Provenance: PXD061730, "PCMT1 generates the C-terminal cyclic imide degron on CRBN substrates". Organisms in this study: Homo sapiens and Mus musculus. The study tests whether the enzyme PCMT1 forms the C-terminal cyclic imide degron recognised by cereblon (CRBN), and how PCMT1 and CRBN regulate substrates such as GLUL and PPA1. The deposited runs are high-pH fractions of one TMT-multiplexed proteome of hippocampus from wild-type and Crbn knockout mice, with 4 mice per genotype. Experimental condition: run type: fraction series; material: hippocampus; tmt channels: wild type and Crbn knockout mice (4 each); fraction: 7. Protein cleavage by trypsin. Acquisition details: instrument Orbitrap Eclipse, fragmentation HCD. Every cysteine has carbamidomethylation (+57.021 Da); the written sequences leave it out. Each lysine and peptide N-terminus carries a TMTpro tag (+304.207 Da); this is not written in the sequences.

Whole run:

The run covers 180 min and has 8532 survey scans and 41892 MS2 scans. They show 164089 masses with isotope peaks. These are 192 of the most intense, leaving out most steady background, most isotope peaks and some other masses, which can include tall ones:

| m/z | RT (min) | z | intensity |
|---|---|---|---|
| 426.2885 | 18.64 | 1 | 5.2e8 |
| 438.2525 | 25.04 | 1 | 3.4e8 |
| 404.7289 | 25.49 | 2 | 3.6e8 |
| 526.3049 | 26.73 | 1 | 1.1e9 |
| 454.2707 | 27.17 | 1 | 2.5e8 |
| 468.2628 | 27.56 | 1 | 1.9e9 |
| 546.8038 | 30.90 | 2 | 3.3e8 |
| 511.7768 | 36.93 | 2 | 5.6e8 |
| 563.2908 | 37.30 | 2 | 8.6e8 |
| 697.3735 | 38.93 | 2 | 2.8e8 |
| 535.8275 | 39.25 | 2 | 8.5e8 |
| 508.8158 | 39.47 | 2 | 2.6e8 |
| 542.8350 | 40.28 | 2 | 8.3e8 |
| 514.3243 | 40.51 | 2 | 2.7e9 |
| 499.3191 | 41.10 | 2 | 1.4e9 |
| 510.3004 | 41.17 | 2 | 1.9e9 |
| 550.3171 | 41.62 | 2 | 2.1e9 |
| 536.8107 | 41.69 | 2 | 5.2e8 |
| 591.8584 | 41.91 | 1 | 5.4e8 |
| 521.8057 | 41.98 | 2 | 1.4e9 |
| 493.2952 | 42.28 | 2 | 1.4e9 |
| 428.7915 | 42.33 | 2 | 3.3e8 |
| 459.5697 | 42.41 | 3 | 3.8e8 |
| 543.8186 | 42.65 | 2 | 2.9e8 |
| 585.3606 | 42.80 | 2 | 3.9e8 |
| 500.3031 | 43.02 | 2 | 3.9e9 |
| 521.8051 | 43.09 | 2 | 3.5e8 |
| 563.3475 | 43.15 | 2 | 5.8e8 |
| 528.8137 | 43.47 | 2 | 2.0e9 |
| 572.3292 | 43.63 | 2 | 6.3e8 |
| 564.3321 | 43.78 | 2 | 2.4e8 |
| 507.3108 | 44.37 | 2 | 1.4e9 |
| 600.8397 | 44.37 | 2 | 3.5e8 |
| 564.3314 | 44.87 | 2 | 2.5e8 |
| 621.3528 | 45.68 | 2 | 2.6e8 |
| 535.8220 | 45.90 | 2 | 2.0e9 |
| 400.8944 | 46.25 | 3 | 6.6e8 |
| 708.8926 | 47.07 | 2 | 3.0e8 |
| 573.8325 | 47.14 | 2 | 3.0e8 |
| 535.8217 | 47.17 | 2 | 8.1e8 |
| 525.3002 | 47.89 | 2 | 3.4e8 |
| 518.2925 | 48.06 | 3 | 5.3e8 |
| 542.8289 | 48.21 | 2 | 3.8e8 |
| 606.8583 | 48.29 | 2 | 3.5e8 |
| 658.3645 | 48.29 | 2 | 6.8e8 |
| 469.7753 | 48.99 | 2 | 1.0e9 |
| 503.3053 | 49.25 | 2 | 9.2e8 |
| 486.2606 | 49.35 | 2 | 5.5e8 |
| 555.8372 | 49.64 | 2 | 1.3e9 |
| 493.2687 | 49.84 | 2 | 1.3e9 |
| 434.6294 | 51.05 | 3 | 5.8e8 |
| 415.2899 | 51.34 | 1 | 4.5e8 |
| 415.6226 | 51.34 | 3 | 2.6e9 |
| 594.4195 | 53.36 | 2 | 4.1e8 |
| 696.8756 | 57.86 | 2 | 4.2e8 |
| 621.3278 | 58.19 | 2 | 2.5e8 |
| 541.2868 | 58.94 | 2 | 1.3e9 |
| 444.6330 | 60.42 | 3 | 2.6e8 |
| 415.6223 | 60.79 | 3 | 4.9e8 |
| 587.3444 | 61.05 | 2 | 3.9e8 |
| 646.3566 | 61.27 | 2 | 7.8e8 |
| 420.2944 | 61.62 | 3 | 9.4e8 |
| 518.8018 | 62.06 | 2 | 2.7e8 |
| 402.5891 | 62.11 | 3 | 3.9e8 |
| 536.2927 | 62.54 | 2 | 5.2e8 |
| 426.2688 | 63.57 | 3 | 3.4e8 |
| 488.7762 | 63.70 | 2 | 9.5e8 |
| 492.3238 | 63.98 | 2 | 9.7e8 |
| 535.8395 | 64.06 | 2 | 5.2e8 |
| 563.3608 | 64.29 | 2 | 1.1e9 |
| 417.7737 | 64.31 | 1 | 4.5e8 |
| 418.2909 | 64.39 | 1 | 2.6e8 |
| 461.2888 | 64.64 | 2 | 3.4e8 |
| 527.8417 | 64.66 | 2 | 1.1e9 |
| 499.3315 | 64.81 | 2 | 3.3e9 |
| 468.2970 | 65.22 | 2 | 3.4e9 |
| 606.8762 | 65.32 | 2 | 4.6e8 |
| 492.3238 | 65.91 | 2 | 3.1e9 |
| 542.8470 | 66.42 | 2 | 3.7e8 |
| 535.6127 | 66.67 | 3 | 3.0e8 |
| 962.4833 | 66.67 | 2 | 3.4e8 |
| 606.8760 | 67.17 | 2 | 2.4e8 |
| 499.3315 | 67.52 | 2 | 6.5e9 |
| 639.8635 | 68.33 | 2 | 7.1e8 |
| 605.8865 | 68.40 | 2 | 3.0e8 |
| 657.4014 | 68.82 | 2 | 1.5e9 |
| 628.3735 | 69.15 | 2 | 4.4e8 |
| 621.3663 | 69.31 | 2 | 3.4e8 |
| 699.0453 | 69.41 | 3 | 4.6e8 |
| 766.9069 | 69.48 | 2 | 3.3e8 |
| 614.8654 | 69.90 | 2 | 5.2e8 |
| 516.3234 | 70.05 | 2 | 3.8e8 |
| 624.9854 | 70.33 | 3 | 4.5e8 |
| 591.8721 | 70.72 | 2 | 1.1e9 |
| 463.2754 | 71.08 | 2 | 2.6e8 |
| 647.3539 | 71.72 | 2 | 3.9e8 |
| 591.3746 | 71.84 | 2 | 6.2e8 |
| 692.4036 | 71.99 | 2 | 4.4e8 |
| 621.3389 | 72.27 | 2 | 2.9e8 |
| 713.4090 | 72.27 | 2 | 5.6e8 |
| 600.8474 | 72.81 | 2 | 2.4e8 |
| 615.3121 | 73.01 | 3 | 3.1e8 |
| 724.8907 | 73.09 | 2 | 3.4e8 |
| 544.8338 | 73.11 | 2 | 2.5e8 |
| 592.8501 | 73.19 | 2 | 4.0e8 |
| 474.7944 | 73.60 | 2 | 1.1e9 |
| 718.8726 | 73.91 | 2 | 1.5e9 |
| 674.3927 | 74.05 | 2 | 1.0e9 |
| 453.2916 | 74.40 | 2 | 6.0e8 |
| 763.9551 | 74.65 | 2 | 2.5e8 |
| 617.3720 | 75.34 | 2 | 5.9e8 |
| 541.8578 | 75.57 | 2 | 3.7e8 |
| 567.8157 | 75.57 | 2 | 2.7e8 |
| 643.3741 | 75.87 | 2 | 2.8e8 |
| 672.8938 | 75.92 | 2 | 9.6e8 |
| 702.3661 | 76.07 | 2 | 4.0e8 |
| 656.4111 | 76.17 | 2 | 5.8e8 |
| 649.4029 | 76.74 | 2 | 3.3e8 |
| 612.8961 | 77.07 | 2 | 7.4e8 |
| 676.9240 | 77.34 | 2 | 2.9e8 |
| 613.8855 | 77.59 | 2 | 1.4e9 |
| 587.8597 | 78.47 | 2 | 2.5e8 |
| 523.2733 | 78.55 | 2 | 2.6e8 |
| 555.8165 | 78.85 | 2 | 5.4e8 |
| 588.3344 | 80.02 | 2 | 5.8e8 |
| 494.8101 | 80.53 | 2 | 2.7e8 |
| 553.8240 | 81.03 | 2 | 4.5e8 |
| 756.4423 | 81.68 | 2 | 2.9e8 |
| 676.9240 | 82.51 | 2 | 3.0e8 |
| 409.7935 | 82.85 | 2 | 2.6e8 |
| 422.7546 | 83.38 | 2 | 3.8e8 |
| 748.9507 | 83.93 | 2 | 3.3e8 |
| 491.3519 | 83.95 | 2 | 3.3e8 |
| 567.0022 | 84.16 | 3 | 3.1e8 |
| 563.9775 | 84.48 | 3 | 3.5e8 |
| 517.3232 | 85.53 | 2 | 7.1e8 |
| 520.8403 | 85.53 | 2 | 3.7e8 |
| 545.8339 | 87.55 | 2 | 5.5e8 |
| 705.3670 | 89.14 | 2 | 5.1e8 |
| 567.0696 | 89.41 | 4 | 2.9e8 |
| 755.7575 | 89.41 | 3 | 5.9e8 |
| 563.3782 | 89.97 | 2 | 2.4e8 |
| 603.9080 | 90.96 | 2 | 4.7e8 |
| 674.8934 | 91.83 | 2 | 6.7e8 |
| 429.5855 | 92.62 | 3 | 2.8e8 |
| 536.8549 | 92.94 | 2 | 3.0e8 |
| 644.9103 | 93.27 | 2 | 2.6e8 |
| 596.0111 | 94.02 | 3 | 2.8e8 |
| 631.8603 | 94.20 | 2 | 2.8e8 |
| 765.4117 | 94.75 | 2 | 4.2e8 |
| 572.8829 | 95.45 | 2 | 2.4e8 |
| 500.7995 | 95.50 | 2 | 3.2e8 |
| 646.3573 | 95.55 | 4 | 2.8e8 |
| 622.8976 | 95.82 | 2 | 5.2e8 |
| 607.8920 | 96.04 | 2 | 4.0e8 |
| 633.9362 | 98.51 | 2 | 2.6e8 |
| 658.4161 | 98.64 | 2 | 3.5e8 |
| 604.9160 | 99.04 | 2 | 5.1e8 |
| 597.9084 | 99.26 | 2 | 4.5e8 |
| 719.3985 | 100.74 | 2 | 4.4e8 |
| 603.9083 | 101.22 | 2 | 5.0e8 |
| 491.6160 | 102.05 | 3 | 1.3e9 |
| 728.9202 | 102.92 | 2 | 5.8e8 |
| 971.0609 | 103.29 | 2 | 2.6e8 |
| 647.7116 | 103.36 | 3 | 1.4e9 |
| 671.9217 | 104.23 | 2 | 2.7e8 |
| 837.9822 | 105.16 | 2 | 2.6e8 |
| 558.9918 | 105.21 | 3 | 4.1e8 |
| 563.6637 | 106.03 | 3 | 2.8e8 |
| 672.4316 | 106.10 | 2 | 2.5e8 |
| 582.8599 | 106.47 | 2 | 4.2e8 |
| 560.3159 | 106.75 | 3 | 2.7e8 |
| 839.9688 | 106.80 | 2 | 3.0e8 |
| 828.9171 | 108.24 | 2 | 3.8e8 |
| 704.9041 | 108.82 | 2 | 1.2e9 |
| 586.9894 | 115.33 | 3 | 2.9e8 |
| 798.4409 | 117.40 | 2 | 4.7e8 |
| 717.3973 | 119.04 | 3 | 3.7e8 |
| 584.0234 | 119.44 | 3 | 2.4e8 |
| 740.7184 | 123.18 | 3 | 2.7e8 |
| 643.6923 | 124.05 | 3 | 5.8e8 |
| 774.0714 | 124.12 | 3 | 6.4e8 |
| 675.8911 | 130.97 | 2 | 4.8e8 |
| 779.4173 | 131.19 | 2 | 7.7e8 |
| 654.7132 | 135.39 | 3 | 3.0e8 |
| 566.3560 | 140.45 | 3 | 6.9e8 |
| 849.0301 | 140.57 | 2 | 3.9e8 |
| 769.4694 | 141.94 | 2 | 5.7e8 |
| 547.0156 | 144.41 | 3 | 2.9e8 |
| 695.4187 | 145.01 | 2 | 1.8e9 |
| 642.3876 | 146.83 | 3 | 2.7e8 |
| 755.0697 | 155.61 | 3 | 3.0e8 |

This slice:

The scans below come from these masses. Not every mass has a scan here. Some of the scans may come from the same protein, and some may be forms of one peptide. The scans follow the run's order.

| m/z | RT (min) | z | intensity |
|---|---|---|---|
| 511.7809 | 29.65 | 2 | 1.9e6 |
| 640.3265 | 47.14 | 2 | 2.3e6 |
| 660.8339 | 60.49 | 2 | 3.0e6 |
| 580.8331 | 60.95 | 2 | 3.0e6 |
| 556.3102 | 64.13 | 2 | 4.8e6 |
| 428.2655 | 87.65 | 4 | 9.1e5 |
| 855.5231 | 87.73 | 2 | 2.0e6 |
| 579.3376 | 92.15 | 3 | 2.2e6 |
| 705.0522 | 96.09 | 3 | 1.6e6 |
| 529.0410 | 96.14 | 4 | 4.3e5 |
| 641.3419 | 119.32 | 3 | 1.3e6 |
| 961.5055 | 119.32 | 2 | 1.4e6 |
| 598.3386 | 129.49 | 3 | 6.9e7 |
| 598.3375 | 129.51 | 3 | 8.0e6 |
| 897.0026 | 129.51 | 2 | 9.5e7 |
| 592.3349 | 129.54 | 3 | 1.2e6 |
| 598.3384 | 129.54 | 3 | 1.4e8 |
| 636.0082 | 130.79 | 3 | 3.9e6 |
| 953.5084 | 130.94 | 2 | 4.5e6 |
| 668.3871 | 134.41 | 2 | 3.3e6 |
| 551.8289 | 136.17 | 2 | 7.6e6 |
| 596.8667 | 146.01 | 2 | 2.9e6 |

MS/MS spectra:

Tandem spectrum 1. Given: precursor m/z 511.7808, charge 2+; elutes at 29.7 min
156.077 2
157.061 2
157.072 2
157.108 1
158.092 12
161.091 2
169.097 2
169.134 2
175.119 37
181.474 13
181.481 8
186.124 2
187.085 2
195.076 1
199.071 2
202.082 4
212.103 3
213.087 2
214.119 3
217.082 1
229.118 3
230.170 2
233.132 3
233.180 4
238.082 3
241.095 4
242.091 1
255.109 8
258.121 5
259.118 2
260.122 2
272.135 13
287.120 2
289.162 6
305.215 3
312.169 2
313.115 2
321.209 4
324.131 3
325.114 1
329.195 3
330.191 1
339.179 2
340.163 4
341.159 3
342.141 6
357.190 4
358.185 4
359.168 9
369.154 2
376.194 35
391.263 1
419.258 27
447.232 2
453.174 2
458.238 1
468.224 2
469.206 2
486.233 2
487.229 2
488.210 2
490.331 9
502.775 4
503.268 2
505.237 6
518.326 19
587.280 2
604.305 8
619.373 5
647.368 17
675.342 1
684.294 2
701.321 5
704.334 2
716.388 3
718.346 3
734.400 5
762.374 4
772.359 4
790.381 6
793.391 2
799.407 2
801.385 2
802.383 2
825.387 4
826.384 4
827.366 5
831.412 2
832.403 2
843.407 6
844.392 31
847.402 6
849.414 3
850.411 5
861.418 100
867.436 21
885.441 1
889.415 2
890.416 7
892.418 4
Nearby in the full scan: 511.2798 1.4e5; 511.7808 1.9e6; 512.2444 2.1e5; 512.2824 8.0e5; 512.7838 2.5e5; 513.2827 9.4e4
Proposed peptide: unassigned

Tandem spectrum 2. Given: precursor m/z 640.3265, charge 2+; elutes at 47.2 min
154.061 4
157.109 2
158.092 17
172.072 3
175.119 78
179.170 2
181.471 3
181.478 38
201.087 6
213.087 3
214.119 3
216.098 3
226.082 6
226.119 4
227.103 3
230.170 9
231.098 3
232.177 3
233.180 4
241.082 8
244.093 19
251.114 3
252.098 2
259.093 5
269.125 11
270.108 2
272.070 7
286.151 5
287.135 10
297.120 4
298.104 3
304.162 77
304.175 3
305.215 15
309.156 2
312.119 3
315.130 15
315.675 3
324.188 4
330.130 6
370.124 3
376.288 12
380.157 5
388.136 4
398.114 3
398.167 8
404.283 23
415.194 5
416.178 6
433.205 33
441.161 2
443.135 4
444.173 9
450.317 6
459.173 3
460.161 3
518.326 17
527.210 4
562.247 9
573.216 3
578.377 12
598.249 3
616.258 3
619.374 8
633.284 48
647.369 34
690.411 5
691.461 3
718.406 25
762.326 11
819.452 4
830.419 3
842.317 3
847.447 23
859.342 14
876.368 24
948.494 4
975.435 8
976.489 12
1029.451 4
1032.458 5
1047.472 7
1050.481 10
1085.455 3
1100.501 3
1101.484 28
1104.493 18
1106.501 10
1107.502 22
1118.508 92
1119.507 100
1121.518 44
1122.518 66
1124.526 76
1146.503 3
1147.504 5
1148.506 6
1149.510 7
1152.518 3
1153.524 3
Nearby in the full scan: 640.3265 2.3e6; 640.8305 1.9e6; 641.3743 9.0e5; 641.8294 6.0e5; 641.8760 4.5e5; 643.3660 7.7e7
Proposed peptide: VNEAEEER (confident)
Source protein: SH3 domain-binding protein 5-like (Sh3bp5l, Q99LH9)
Assigned peaks: 175.119 y1, 304.162 y2, 633.284 y5, 647.369 b3, 433.205 y3, 718.406 b4, 876.368 y7, 847.447 b5, 404.283 b1, 518.326 b2, 158.092 y1-NH3, 305.215 intact tag, 315.130 int NEA, 859.342 y7-NH3, 976.489 b6, 376.288 a1, 762.326 y6, 287.135 y2-NH3, 444.173 int NEAE, 562.247 y4, 619.374 a3, 330.130 int EAE, 416.178 y3-NH3, 415.194 y3-H2O, 690.411 a4, 286.151 y2-H2O, 948.494 a6, 388.136 int EEE, 819.452 a5, 297.120 int NEA-H2O, 312.119 int EAE-H2O, 370.124 int EEE-H2O, 830.419 b5-NH3, 616.258 y5-NH3, 459.173 int EAEE, 157.109 y1-H2O

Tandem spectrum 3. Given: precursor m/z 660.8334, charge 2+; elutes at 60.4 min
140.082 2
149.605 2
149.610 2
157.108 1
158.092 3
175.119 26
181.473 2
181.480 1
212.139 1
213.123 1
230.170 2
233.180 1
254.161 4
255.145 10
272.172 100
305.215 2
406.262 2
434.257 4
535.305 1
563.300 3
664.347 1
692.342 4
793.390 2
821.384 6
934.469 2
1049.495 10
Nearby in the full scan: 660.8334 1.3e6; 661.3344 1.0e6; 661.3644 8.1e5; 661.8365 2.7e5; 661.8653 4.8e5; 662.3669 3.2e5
Proposed peptide: EEEELDPR (confident)
Source protein: SH3 domain-binding protein 5-like (Sh3bp5l, Q99LH9)
Assigned peaks: 272.172 y2, 175.119 y1, 255.145 y2-NH3, 1049.495 b6, 821.384 b4, 434.257 b1, 254.161 y2-H2O, 692.342 b3, 563.300 b2, 158.092 y1-NH3, 793.390 a4, 305.215 intact tag, 406.262 a1, 934.469 b5, 664.347 a3, 535.305 a2, 157.108 y1-H2O

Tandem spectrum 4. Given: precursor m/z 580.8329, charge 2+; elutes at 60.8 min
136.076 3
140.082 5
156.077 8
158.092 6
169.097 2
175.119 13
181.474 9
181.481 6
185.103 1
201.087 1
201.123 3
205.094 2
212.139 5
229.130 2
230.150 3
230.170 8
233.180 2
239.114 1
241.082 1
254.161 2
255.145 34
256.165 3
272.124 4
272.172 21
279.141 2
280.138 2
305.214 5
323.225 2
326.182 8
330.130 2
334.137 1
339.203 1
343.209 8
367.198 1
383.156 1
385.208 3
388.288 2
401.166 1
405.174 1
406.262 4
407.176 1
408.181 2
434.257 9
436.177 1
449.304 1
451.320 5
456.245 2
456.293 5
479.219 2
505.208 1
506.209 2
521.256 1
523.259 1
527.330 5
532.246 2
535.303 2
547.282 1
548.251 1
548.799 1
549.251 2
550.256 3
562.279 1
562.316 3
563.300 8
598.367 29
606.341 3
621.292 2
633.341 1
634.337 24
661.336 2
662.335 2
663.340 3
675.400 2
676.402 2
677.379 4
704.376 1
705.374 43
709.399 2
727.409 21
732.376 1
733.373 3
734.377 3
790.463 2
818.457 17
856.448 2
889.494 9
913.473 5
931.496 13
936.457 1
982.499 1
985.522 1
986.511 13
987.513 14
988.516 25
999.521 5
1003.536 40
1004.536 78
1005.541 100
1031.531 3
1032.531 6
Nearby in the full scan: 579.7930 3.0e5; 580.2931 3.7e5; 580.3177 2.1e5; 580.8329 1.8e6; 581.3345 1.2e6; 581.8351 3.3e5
Proposed peptide: EEAALAPR (confident)
Source protein: Glutamate receptor ionotropic, NMDA 2B (Grin2b, Q01097)
Assigned peaks: 705.374 b4, 255.145 y2-NH3, 598.367 y6, 634.337 b3, 272.172 y2, 727.409 y7, 818.457 b5, 175.119 y1, 434.257 b1, 889.494 b6, 326.182 y3-NH3, 563.300 b2, 343.209 y3, 158.092 y1-NH3, 527.330 y5, 305.214 intact tag, 456.293 y4, 406.262 a1, 272.124 int EAA, 677.379 a4, 606.341 a3, 256.165 int AAL, 385.208 int EAAL, 535.303 a2, 790.463 a5, 709.399 y7-H2O, 254.161 y2-H2O

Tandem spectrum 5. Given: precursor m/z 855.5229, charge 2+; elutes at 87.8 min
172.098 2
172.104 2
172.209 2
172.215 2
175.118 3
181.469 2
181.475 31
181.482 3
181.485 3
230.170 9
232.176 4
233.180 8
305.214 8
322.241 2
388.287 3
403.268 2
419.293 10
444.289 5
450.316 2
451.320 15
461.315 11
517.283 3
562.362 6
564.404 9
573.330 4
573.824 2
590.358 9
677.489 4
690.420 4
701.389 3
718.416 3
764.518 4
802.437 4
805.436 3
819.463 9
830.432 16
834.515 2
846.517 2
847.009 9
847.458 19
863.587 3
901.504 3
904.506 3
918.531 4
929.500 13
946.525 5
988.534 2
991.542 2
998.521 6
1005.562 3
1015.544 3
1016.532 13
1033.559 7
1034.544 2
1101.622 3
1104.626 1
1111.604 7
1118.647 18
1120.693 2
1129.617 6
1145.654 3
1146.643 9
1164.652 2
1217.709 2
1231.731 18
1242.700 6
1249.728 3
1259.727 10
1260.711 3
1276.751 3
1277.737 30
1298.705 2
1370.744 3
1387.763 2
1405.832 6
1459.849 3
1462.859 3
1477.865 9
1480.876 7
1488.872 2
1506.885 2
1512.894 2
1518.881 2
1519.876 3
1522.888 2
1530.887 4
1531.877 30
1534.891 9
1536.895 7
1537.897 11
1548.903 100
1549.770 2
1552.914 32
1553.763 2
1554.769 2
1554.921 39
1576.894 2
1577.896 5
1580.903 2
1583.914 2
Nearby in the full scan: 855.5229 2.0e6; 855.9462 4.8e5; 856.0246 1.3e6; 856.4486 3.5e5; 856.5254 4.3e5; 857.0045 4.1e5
Proposed peptide: REQEVSILK (confident)
Source protein: Myosin-9 (Myh9, Q8VDD5)
Assigned peaks: 847.458 b4, 1231.731 y8-H2O, 1118.647 a7, 830.432 b4-NH3, 451.320 y1, 929.500 b5-NH3, 1016.532 b6-NH3, 461.315 b1, 1259.727 b8, 819.463 a4, 847.009 p-NH3²⁺, 564.404 y2, 590.358 b2, 1146.643 b7, 305.214 intact tag, 1033.559 b6, 1242.700 b8-NH3, 1129.617 b7-NH3, 562.362 a2, 946.525 b5, 764.518 y4, 573.330 b2-NH3, 918.531 a5, 690.420 a3, 677.489 y3, 863.587 y5, 701.389 b3-NH3, 718.416 b3, 517.283 b6²⁺, 1005.562 a6, 1015.544 b6-H2O, 1249.728 y8, 1120.693 y7, 573.824 b7²⁺, 846.517 p-H2O²⁺

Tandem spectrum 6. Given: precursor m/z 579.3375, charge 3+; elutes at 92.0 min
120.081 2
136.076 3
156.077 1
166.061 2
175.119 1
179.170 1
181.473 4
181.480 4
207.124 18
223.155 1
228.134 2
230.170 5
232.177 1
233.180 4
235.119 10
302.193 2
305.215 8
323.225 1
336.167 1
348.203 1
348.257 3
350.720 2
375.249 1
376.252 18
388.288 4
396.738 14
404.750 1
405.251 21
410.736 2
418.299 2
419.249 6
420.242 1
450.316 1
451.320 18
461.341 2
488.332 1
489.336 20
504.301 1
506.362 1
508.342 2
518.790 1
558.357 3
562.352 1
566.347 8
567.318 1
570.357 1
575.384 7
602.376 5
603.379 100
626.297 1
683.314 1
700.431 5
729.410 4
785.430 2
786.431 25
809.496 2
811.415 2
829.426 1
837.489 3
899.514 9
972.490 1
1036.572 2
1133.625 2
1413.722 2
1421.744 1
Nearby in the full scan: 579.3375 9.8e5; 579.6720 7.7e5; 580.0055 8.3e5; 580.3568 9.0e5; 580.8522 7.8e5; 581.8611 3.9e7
Proposed peptide: ALNPHIGYDK (confident)
Source protein: Fumarate hydratase, mitochondrial (Fh, P97807)
Assigned peaks: 603.379 b3, 786.431 y4, 489.336 b2, 376.252 b1, 207.124 int PH-CO, 451.320 y1, 235.119 int PH, 899.514 y5, 305.215 intact tag, 566.347 y2, 575.384 a3, 419.249 b5²⁺, 700.431 b4, 729.410 y3, 136.076 imm Y, 348.257 a1, 837.489 b5, 809.496 a5, 228.134 int LN, 461.341 a2, 1036.572 y6, 1133.625 y7, 410.736 b5-NH3²⁺, 348.203 int PHI, 518.790 y6²⁺, 504.301 b7²⁺, 683.314 int PHIGYD, 567.318 y7²⁺

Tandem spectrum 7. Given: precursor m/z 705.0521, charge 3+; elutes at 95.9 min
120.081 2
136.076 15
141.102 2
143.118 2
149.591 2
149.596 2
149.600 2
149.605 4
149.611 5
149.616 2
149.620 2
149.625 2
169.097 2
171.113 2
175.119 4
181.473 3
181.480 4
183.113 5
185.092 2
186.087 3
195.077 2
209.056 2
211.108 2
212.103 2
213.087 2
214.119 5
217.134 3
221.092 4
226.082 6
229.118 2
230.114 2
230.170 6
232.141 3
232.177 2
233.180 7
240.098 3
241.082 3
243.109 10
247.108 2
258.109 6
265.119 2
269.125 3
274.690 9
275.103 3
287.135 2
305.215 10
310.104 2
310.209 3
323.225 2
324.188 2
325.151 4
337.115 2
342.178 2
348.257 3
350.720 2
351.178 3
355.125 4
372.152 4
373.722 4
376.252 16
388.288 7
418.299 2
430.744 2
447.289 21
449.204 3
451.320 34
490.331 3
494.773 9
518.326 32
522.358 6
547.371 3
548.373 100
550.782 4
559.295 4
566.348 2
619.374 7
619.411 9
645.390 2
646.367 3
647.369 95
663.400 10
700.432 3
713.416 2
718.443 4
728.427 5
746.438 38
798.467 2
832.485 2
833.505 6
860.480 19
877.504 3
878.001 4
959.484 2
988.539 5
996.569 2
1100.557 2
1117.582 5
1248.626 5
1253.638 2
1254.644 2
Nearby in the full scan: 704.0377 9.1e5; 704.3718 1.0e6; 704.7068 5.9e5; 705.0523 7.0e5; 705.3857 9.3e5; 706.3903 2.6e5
Proposed peptide: AAAEVNQEYGLDPK (confident)
Source protein: Fumarate hydratase, mitochondrial (Fh, P97807)
Assigned peaks: 548.373 y2, 647.369 b4, 746.438 b5, 451.320 y1, 518.326 b3, 447.289 b2, 860.480 b6, 376.252 b1, 136.076 imm Y, 305.215 intact tag, 243.109 int NQ, 663.400 y3, 274.690 y2²⁺, 619.374 a4, 258.109 int QE, 833.505 y5, 214.119 int VN, 1117.582 b8, 728.427 b5-H2O, 988.539 b7, 718.443 a5, 372.152 int NQE, 221.092 int YG, 348.257 a1, 449.204 int YGLD, 240.098 int QE-H2O, 490.331 a3, 185.092 int DP-CO, 213.087 int DP, 230.114 int QE-CO, 143.118 int GL-CO, 832.485 a6, 996.569 y6, 1100.557 b8-NH3, 171.113 int GL, 342.178 int VNQ, 645.390 y3-H2O, 211.108 int EV-H2O, 229.118 int EV

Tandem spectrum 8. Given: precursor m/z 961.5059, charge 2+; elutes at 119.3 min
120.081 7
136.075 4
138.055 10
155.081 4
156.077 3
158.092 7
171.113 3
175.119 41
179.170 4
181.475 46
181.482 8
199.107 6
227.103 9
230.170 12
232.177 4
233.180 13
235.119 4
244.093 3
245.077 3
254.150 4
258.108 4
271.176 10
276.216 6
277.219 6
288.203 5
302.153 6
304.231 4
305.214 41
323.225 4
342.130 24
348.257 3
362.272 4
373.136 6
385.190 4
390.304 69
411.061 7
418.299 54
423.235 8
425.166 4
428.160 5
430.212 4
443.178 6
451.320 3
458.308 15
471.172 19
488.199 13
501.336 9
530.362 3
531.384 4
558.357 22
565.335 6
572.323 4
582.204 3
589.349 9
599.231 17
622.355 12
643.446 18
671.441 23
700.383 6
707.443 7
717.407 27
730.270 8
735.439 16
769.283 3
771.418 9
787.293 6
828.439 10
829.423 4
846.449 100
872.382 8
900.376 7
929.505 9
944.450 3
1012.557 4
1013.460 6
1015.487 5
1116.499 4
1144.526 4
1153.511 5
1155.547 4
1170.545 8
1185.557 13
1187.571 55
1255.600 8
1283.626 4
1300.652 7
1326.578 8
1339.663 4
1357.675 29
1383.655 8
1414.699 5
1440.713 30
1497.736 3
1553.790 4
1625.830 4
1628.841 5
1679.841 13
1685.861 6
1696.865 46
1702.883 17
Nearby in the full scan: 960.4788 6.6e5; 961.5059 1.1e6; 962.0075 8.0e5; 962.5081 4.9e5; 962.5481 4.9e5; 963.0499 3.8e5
Proposed peptide: IM[Oxidation]GIPEDEQMGLLR (confident)
Source protein: Myosin-9 (Myh9, Q8VDD5)
Assigned peaks: 846.449 y7, 390.304 a1, 1187.571 y10, 418.299 b1, 305.214 intact tag, 175.119 y1, 1440.713 y13-CH4SO, 1357.675 y12, 717.407 y6, 342.130 int PED, 671.441 b4-CH4SO, 558.357 b3-CH4SO, 471.172 int PEDE, 599.231 int PEDEQ, 735.439 b4, 458.308 y4, 622.355 b3, 271.176 y2-NH3, 828.439 y7-H2O, 501.336 b2-CH4SO, 227.103 int PE, 589.349 y5, 929.505 p-CH4SO²⁺, 1170.545 y10-NH3, 730.270 int PEDEQM, 707.443 a4, 158.092 y1-NH3, 1300.652 y11, 565.335 b2, 302.153 int MGL, 373.136 int DEQ, 199.107 int PE-CO, 700.383 y6-NH3, 288.203 y2, 1012.557 b7-CH4SO, 572.323 y5-NH3, 1339.663 y12-H2O, 430.212 int QMGL, 1283.626 y11-NH3, 258.108 int EQ, 829.423 y7-NH3, 171.113 int GI, 944.450 y8-NH3, 245.077 int ED

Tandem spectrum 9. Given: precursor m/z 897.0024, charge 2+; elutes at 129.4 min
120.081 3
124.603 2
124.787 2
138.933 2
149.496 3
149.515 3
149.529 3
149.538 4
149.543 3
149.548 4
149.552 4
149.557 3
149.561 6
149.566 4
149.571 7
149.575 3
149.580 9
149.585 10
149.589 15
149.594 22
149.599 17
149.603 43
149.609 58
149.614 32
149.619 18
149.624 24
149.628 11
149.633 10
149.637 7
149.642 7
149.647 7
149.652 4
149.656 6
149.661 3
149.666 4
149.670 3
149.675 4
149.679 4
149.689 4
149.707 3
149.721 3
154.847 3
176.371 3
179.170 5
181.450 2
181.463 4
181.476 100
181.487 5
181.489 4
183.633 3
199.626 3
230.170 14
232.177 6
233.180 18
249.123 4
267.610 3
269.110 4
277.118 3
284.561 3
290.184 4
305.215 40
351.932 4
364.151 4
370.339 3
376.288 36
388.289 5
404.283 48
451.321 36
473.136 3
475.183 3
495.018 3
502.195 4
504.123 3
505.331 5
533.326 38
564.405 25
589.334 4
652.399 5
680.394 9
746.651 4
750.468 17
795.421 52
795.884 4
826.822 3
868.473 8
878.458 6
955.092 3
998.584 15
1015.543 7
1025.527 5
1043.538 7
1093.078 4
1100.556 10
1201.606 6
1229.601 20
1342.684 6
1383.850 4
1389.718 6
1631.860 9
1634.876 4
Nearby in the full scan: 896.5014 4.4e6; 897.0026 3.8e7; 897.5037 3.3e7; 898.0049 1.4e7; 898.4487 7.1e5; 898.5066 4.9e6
Proposed peptide: VEFDTFGELK (confident)
Source protein: Fumarate hydratase, mitochondrial (Fh, P97807)
Assigned peaks: 795.421 b4, 404.283 b1, 305.215 intact tag, 533.326 b2, 451.321 y1, 376.288 a1, 564.405 y2, 1229.601 b8, 750.468 y4, 998.584 y6, 1100.556 b7, 680.394 b3, 1043.538 b6, 1015.543 a6, 1342.684 b9, 1389.718 y9, 1201.606 a8, 878.458 b5-H2O, 652.399 a3, 505.331 a2, 1025.527 b6-H2O, 364.151 int FDT, 120.081 imm F

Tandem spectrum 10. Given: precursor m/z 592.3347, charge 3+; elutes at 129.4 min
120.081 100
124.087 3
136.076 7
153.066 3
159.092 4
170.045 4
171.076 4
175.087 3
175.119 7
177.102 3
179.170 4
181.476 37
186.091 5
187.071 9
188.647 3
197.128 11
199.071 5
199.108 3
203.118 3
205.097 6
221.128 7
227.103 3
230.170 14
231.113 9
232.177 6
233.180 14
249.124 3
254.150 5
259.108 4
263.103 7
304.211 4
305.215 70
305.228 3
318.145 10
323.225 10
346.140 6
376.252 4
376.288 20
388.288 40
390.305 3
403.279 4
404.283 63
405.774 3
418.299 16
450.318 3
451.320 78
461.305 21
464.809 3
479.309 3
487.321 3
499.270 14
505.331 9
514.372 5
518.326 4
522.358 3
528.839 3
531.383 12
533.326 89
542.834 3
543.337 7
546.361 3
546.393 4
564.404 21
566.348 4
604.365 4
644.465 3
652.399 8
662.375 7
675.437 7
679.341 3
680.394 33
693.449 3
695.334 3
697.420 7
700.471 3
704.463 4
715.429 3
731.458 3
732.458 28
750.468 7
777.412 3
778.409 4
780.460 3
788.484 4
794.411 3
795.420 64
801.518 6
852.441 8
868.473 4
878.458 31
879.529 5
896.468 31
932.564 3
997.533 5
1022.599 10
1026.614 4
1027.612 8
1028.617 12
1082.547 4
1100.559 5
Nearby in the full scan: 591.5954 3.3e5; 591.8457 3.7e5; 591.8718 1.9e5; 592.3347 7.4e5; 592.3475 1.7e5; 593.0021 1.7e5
Compared with scan 9, this peptide measures about 18.01 Da lighter. Recurring here: that scan's b1, b2, b3, b4, b7, y1 and y2. Shifted by that mass: scan 9's y4 to 732.458.
Proposed peptide: VEFDTFGE[Dehydrated]LK (leaning)
Source protein: Fumarate hydratase, mitochondrial (Fh, P97807), if the peptide is right
Assigned peaks: 120.081 imm F, 533.326 b2, 451.320 y1, 305.215 intact tag, 795.420 b4, 404.283 b1, 680.394 b3, 896.468 b5, 878.458 b5-H2O, 732.458 y4, 564.404 y2, 376.288 a1, 505.331 a2, 231.113 int TF-H2O, 652.399 a3, 675.437 y3, 263.103 int FD, 221.128 int TF-CO, 205.097 int FG, 1100.559 b7, 879.529 y5, 1082.547 b7-H2O, 546.393 y2-H2O, 868.473 a5, 777.412 b4-H2O, 177.102 int FG-CO, 249.124 int TF, 715.429 y4-NH3

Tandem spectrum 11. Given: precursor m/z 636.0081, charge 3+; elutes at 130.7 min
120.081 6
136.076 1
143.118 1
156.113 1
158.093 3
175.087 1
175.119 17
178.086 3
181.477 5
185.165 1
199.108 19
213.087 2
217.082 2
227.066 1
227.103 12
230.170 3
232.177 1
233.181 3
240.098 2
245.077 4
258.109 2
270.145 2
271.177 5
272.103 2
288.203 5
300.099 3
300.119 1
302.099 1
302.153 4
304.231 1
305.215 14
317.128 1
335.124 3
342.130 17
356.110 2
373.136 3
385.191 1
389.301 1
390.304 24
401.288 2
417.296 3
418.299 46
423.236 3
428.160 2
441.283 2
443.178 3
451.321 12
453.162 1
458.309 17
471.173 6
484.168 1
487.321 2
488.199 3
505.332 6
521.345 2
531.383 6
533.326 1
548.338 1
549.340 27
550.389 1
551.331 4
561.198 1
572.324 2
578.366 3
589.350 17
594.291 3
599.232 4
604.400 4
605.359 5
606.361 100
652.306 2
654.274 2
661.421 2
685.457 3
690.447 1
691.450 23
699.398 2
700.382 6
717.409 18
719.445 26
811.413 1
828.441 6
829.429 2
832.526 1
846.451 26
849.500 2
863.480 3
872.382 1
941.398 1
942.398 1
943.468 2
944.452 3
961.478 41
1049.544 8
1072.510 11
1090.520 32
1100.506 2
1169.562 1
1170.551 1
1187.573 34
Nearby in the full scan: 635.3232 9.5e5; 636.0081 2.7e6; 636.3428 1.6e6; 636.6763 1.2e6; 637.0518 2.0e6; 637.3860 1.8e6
Relative to scan 8, this peptide measures about 15.99 Da lighter. Shared peaks include that scan's b1, y1, y2, y4, y5, y6, y7 and y10. Shifted by that mass: scan 8's b2 to 549.340, b3 to 606.361, b4 to 719.445.
Proposed peptide: IMGIPEDEQMGLLR (confident)
Source protein: Myosin-9 (Myh9, Q8VDD5)
Assigned peaks: 606.361 b3, 418.299 b1, 961.478 y8, 1187.573 y10, 1090.520 y9, 549.340 b2, 719.445 b4, 846.451 y7, 390.304 a1, 691.450 a4, 199.108 int PE-CO, 717.409 y6, 589.350 y5, 458.309 y4, 342.130 int PED, 175.119 y1, 305.215 intact tag, 227.103 int PE, 1072.510 y9-H2O, 700.382 y6-NH3, 828.441 y7-H2O, 471.173 int PEDE, 288.203 y2, 271.177 y2-NH3, 599.232 int PEDEQ, 302.153 int MGI, 245.077 int ED, 578.366 a3, 373.136 int DEQ, 944.452 y8-NH3, 158.093 y1-NH3, 594.291 y10²⁺, 401.288 y3, 572.324 y5-NH3, 441.283 y4-NH3, 217.082 int ED-CO, 521.345 a2, 943.468 y8-H2O, 258.109 int EQ, 240.098 int EQ-H2O, 829.429 y7-NH3, 1169.562 y10-H2O, 1170.551 y10-NH3, 227.066 int ED-H2O, 317.128 int QMG

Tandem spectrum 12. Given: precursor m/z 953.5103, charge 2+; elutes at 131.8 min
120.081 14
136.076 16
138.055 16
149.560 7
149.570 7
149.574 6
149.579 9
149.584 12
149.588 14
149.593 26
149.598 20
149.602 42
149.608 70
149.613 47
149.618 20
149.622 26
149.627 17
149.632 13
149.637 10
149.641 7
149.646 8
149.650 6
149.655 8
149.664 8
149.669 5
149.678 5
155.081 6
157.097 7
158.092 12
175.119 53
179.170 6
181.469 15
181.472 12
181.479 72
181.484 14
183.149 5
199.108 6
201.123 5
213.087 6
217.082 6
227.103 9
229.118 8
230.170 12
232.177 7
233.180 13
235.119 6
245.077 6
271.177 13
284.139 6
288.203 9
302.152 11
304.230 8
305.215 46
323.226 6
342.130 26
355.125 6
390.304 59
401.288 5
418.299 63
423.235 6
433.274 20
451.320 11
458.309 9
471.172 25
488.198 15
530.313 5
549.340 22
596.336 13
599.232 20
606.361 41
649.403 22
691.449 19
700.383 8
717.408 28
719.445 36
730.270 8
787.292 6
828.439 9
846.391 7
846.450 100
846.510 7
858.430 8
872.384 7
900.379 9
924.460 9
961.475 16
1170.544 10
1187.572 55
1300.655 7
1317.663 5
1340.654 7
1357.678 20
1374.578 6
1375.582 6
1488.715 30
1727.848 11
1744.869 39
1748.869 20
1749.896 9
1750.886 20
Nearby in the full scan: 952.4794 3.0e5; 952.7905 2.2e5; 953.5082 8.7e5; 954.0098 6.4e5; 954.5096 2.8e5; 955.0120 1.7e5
Same neutral mass as scan 11, at another charge. The peaks in common include that scan's y1, y2, y3, y4, y6, y7, y8 and y10.
Proposed peptide: IMGIPEDEQMGLLR (confident)
Source protein: Myosin-9 (Myh9, Q8VDD5)
Assigned peaks: 846.450 y7, 418.299 b1, 390.304 a1, 1187.572 y10, 175.119 y1, 305.215 intact tag, 606.361 b3, 719.445 b4, 1488.715 y13, 717.408 y6, 342.130 int PED, 471.172 int PEDE, 549.340 b2, 1357.678 y12, 599.232 int PEDEQ, 691.449 a4, 961.475 y8, 271.177 y2-NH3, 158.092 y1-NH3, 302.152 int MGI, 1170.544 y10-NH3, 458.309 y4, 288.203 y2, 828.439 y7-H2O, 700.383 y6-NH3, 730.270 int PEDEQM, 1300.655 y11, 1340.654 y12-NH3, 1317.663 b9, 401.288 y3

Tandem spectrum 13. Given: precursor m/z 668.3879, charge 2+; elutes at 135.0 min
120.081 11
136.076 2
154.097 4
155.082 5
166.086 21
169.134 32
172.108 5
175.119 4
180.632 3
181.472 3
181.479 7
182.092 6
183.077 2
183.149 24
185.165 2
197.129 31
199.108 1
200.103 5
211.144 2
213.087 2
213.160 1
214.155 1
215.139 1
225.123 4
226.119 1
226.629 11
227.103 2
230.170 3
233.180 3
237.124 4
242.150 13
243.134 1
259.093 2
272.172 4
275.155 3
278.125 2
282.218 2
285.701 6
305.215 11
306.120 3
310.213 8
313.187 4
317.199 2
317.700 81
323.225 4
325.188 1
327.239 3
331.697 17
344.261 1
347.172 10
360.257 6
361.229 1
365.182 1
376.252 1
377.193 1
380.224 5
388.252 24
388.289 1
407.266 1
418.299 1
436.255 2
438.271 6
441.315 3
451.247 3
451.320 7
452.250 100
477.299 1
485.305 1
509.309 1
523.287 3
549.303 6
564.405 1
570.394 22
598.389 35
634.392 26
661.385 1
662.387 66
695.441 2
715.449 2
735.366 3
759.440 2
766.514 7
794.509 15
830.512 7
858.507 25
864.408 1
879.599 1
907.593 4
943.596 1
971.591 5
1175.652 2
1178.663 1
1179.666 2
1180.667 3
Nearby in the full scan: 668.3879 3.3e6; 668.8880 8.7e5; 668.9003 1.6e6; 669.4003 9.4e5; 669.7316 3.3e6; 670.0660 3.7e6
Proposed peptide: M[Oxidation]PIPVIQAF (confident)
Source protein: Fumarate hydratase, mitochondrial (Fh, P97807)
Assigned peaks: 452.250 b1, 662.387 b3, 598.389 b3-CH4SO, 634.392 a3, 858.507 b5, 166.086 y1, 794.509 b5-CH4SO, 305.215 intact tag, 120.081 imm F, 347.172 y3-H2O, 310.213 int IPV, 830.512 a5, 549.303 b2, 438.271 int PVIQ, 971.591 b6, 907.593 b6-CH4SO, 237.124 y2, 313.187 int IQA, 759.440 b4, 695.441 b4-CH4SO, 407.266 int PIPV, 485.305 b2-CH4SO, 509.309 int PVIQA, 943.596 a6, 365.182 y3

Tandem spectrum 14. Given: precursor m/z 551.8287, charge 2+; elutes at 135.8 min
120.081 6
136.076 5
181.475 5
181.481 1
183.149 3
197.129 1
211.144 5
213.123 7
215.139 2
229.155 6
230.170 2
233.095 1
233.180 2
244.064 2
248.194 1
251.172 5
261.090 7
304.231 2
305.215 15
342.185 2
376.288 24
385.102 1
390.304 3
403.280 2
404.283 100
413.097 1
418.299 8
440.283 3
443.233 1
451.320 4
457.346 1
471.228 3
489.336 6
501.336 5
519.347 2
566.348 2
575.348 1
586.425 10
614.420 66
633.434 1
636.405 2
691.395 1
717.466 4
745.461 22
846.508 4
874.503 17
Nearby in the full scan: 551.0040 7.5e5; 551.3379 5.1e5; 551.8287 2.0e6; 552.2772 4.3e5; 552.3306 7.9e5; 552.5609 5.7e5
Proposed peptide: VPIMELP (tentative); or VPLMELP (tentative)
Mass alone cannot separate the I and L versions.
Source protein: A-type potassium channel modulatory protein DPP6 (Dpp6, Q9Z218)
Assigned peaks (best match): 404.283 b1, 614.420 b3, 376.288 a1, 745.461 b4, 874.503 b5, 305.215 intact tag, 586.425 a3, 261.090 int ME, 229.155 y2, 501.336 b2, 211.144 y2-H2O, 717.466 a4, 846.508 a5, 471.228 y4-H2O, 342.185 int PIM, 233.095 int ME-CO

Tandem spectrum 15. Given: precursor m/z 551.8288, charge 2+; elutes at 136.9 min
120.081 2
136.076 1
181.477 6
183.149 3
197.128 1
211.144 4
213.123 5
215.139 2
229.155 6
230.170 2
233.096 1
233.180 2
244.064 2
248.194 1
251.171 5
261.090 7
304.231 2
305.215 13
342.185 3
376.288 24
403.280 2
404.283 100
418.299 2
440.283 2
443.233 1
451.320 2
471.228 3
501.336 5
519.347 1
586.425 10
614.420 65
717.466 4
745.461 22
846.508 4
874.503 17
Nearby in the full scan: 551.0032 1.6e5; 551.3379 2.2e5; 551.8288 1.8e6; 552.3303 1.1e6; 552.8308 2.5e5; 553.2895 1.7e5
Proposed peptide: VPIMELP (tentative); or VPLMELP (tentative)
Mass alone cannot separate the I and L versions.
Source protein: A-type potassium channel modulatory protein DPP6 (Dpp6, Q9Z218)
Assigned peaks (best match): 404.283 b1, 614.420 b3, 376.288 a1, 745.461 b4, 874.503 b5, 305.215 intact tag, 586.425 a3, 261.090 int ME, 229.155 y2, 501.336 b2, 846.508 a5, 211.144 y2-H2O, 717.466 a4, 471.228 y4-H2O, 342.185 int PIM, 233.096 int ME-CO

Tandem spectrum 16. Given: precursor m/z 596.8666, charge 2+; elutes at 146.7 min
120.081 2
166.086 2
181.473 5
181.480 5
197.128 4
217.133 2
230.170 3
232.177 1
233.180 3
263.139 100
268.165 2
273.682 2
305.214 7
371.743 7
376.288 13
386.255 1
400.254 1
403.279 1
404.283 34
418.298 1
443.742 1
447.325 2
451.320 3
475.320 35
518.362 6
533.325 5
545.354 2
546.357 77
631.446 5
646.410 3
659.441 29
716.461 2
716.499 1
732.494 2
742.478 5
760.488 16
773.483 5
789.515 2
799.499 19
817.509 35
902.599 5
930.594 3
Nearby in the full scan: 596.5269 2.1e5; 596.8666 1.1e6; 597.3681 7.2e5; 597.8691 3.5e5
Proposed peptide: VAALTGLPF (confident)
Source protein: Fumarate hydratase, mitochondrial (Fh, P97807)
Assigned peaks: 263.139 y2, 546.357 b3, 817.509 b6, 475.320 b2, 404.283 b1, 659.441 b4, 799.499 b6-H2O, 760.488 b5, 376.288 a1, 305.214 intact tag, 518.362 a3, 742.478 b5-H2O, 631.446 a4, 902.599 a7, 930.594 b7, 120.081 imm F, 166.086 y1, 447.325 a2, 732.494 a5, 268.165 int GLP, 789.515 a6

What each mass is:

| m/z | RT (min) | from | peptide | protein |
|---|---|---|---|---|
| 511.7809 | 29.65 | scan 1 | unlabelled | - |
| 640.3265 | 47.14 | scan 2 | VNEAEEER | Sh3bp5l |
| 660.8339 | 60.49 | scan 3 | EEEELDPR | Sh3bp5l |
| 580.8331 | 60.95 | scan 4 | EEAALAPR | Grin2b |
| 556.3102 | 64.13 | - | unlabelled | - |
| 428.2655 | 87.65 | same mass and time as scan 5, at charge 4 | REQEVSILK | Myh9 |
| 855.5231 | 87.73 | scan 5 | REQEVSILK | Myh9 |
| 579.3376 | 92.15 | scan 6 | ALNPHIGYDK | Fh |
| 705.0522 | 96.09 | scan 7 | AAAEVNQEYGLDPK | Fh |
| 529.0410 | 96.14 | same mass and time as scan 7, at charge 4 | AAAEVNQEYGLDPK | Fh |
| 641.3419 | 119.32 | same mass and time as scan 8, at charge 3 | IM[Oxidation]GIPEDEQMGLLR | Myh9 |
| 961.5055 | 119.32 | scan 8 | IM[Oxidation]GIPEDEQMGLLR | Myh9 |
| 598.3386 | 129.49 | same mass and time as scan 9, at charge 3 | VEFDTFGELK | Fh |
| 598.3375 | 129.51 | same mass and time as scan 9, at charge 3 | VEFDTFGELK | Fh |
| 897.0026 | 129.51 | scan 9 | VEFDTFGELK | Fh |
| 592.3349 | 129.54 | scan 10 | VEFDTFGE[Dehydrated]LK (uncertain) | Fh, if the peptide is right |
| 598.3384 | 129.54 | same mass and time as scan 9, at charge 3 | VEFDTFGELK | Fh |
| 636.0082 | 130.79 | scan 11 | IMGIPEDEQMGLLR | Myh9 |
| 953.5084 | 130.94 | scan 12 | IMGIPEDEQMGLLR | Myh9 |
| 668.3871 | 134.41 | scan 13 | M[Oxidation]PIPVIQAF | Fh |
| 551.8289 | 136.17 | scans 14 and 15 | VPIMELP (I or L uncertain) | Dpp6 |
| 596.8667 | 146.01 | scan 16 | VAALTGLPF | Fh |

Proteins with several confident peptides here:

- Scans 2 and 3: 2 peptides of SH3 domain-binding protein 5-like (Sh3bp5l, Q99LH9). These scans cover residues 52-59 and 180-187 of its 392 residues.
- Scans 5, 8, 11 and 12: 2 peptides of Myosin-9 (Myh9, Q8VDD5). These scans cover residues 328-341 and 1165-1173 of its 1960 residues.
- Scans 6, 7, 9, 13 and 16: 5 peptides of Fumarate hydratase, mitochondrial (Fh, P97807). These scans cover residues 49-58, 85-93, 99-112, 294-302 and 455-464 of its 507 residues. Scan 10 may belong here too.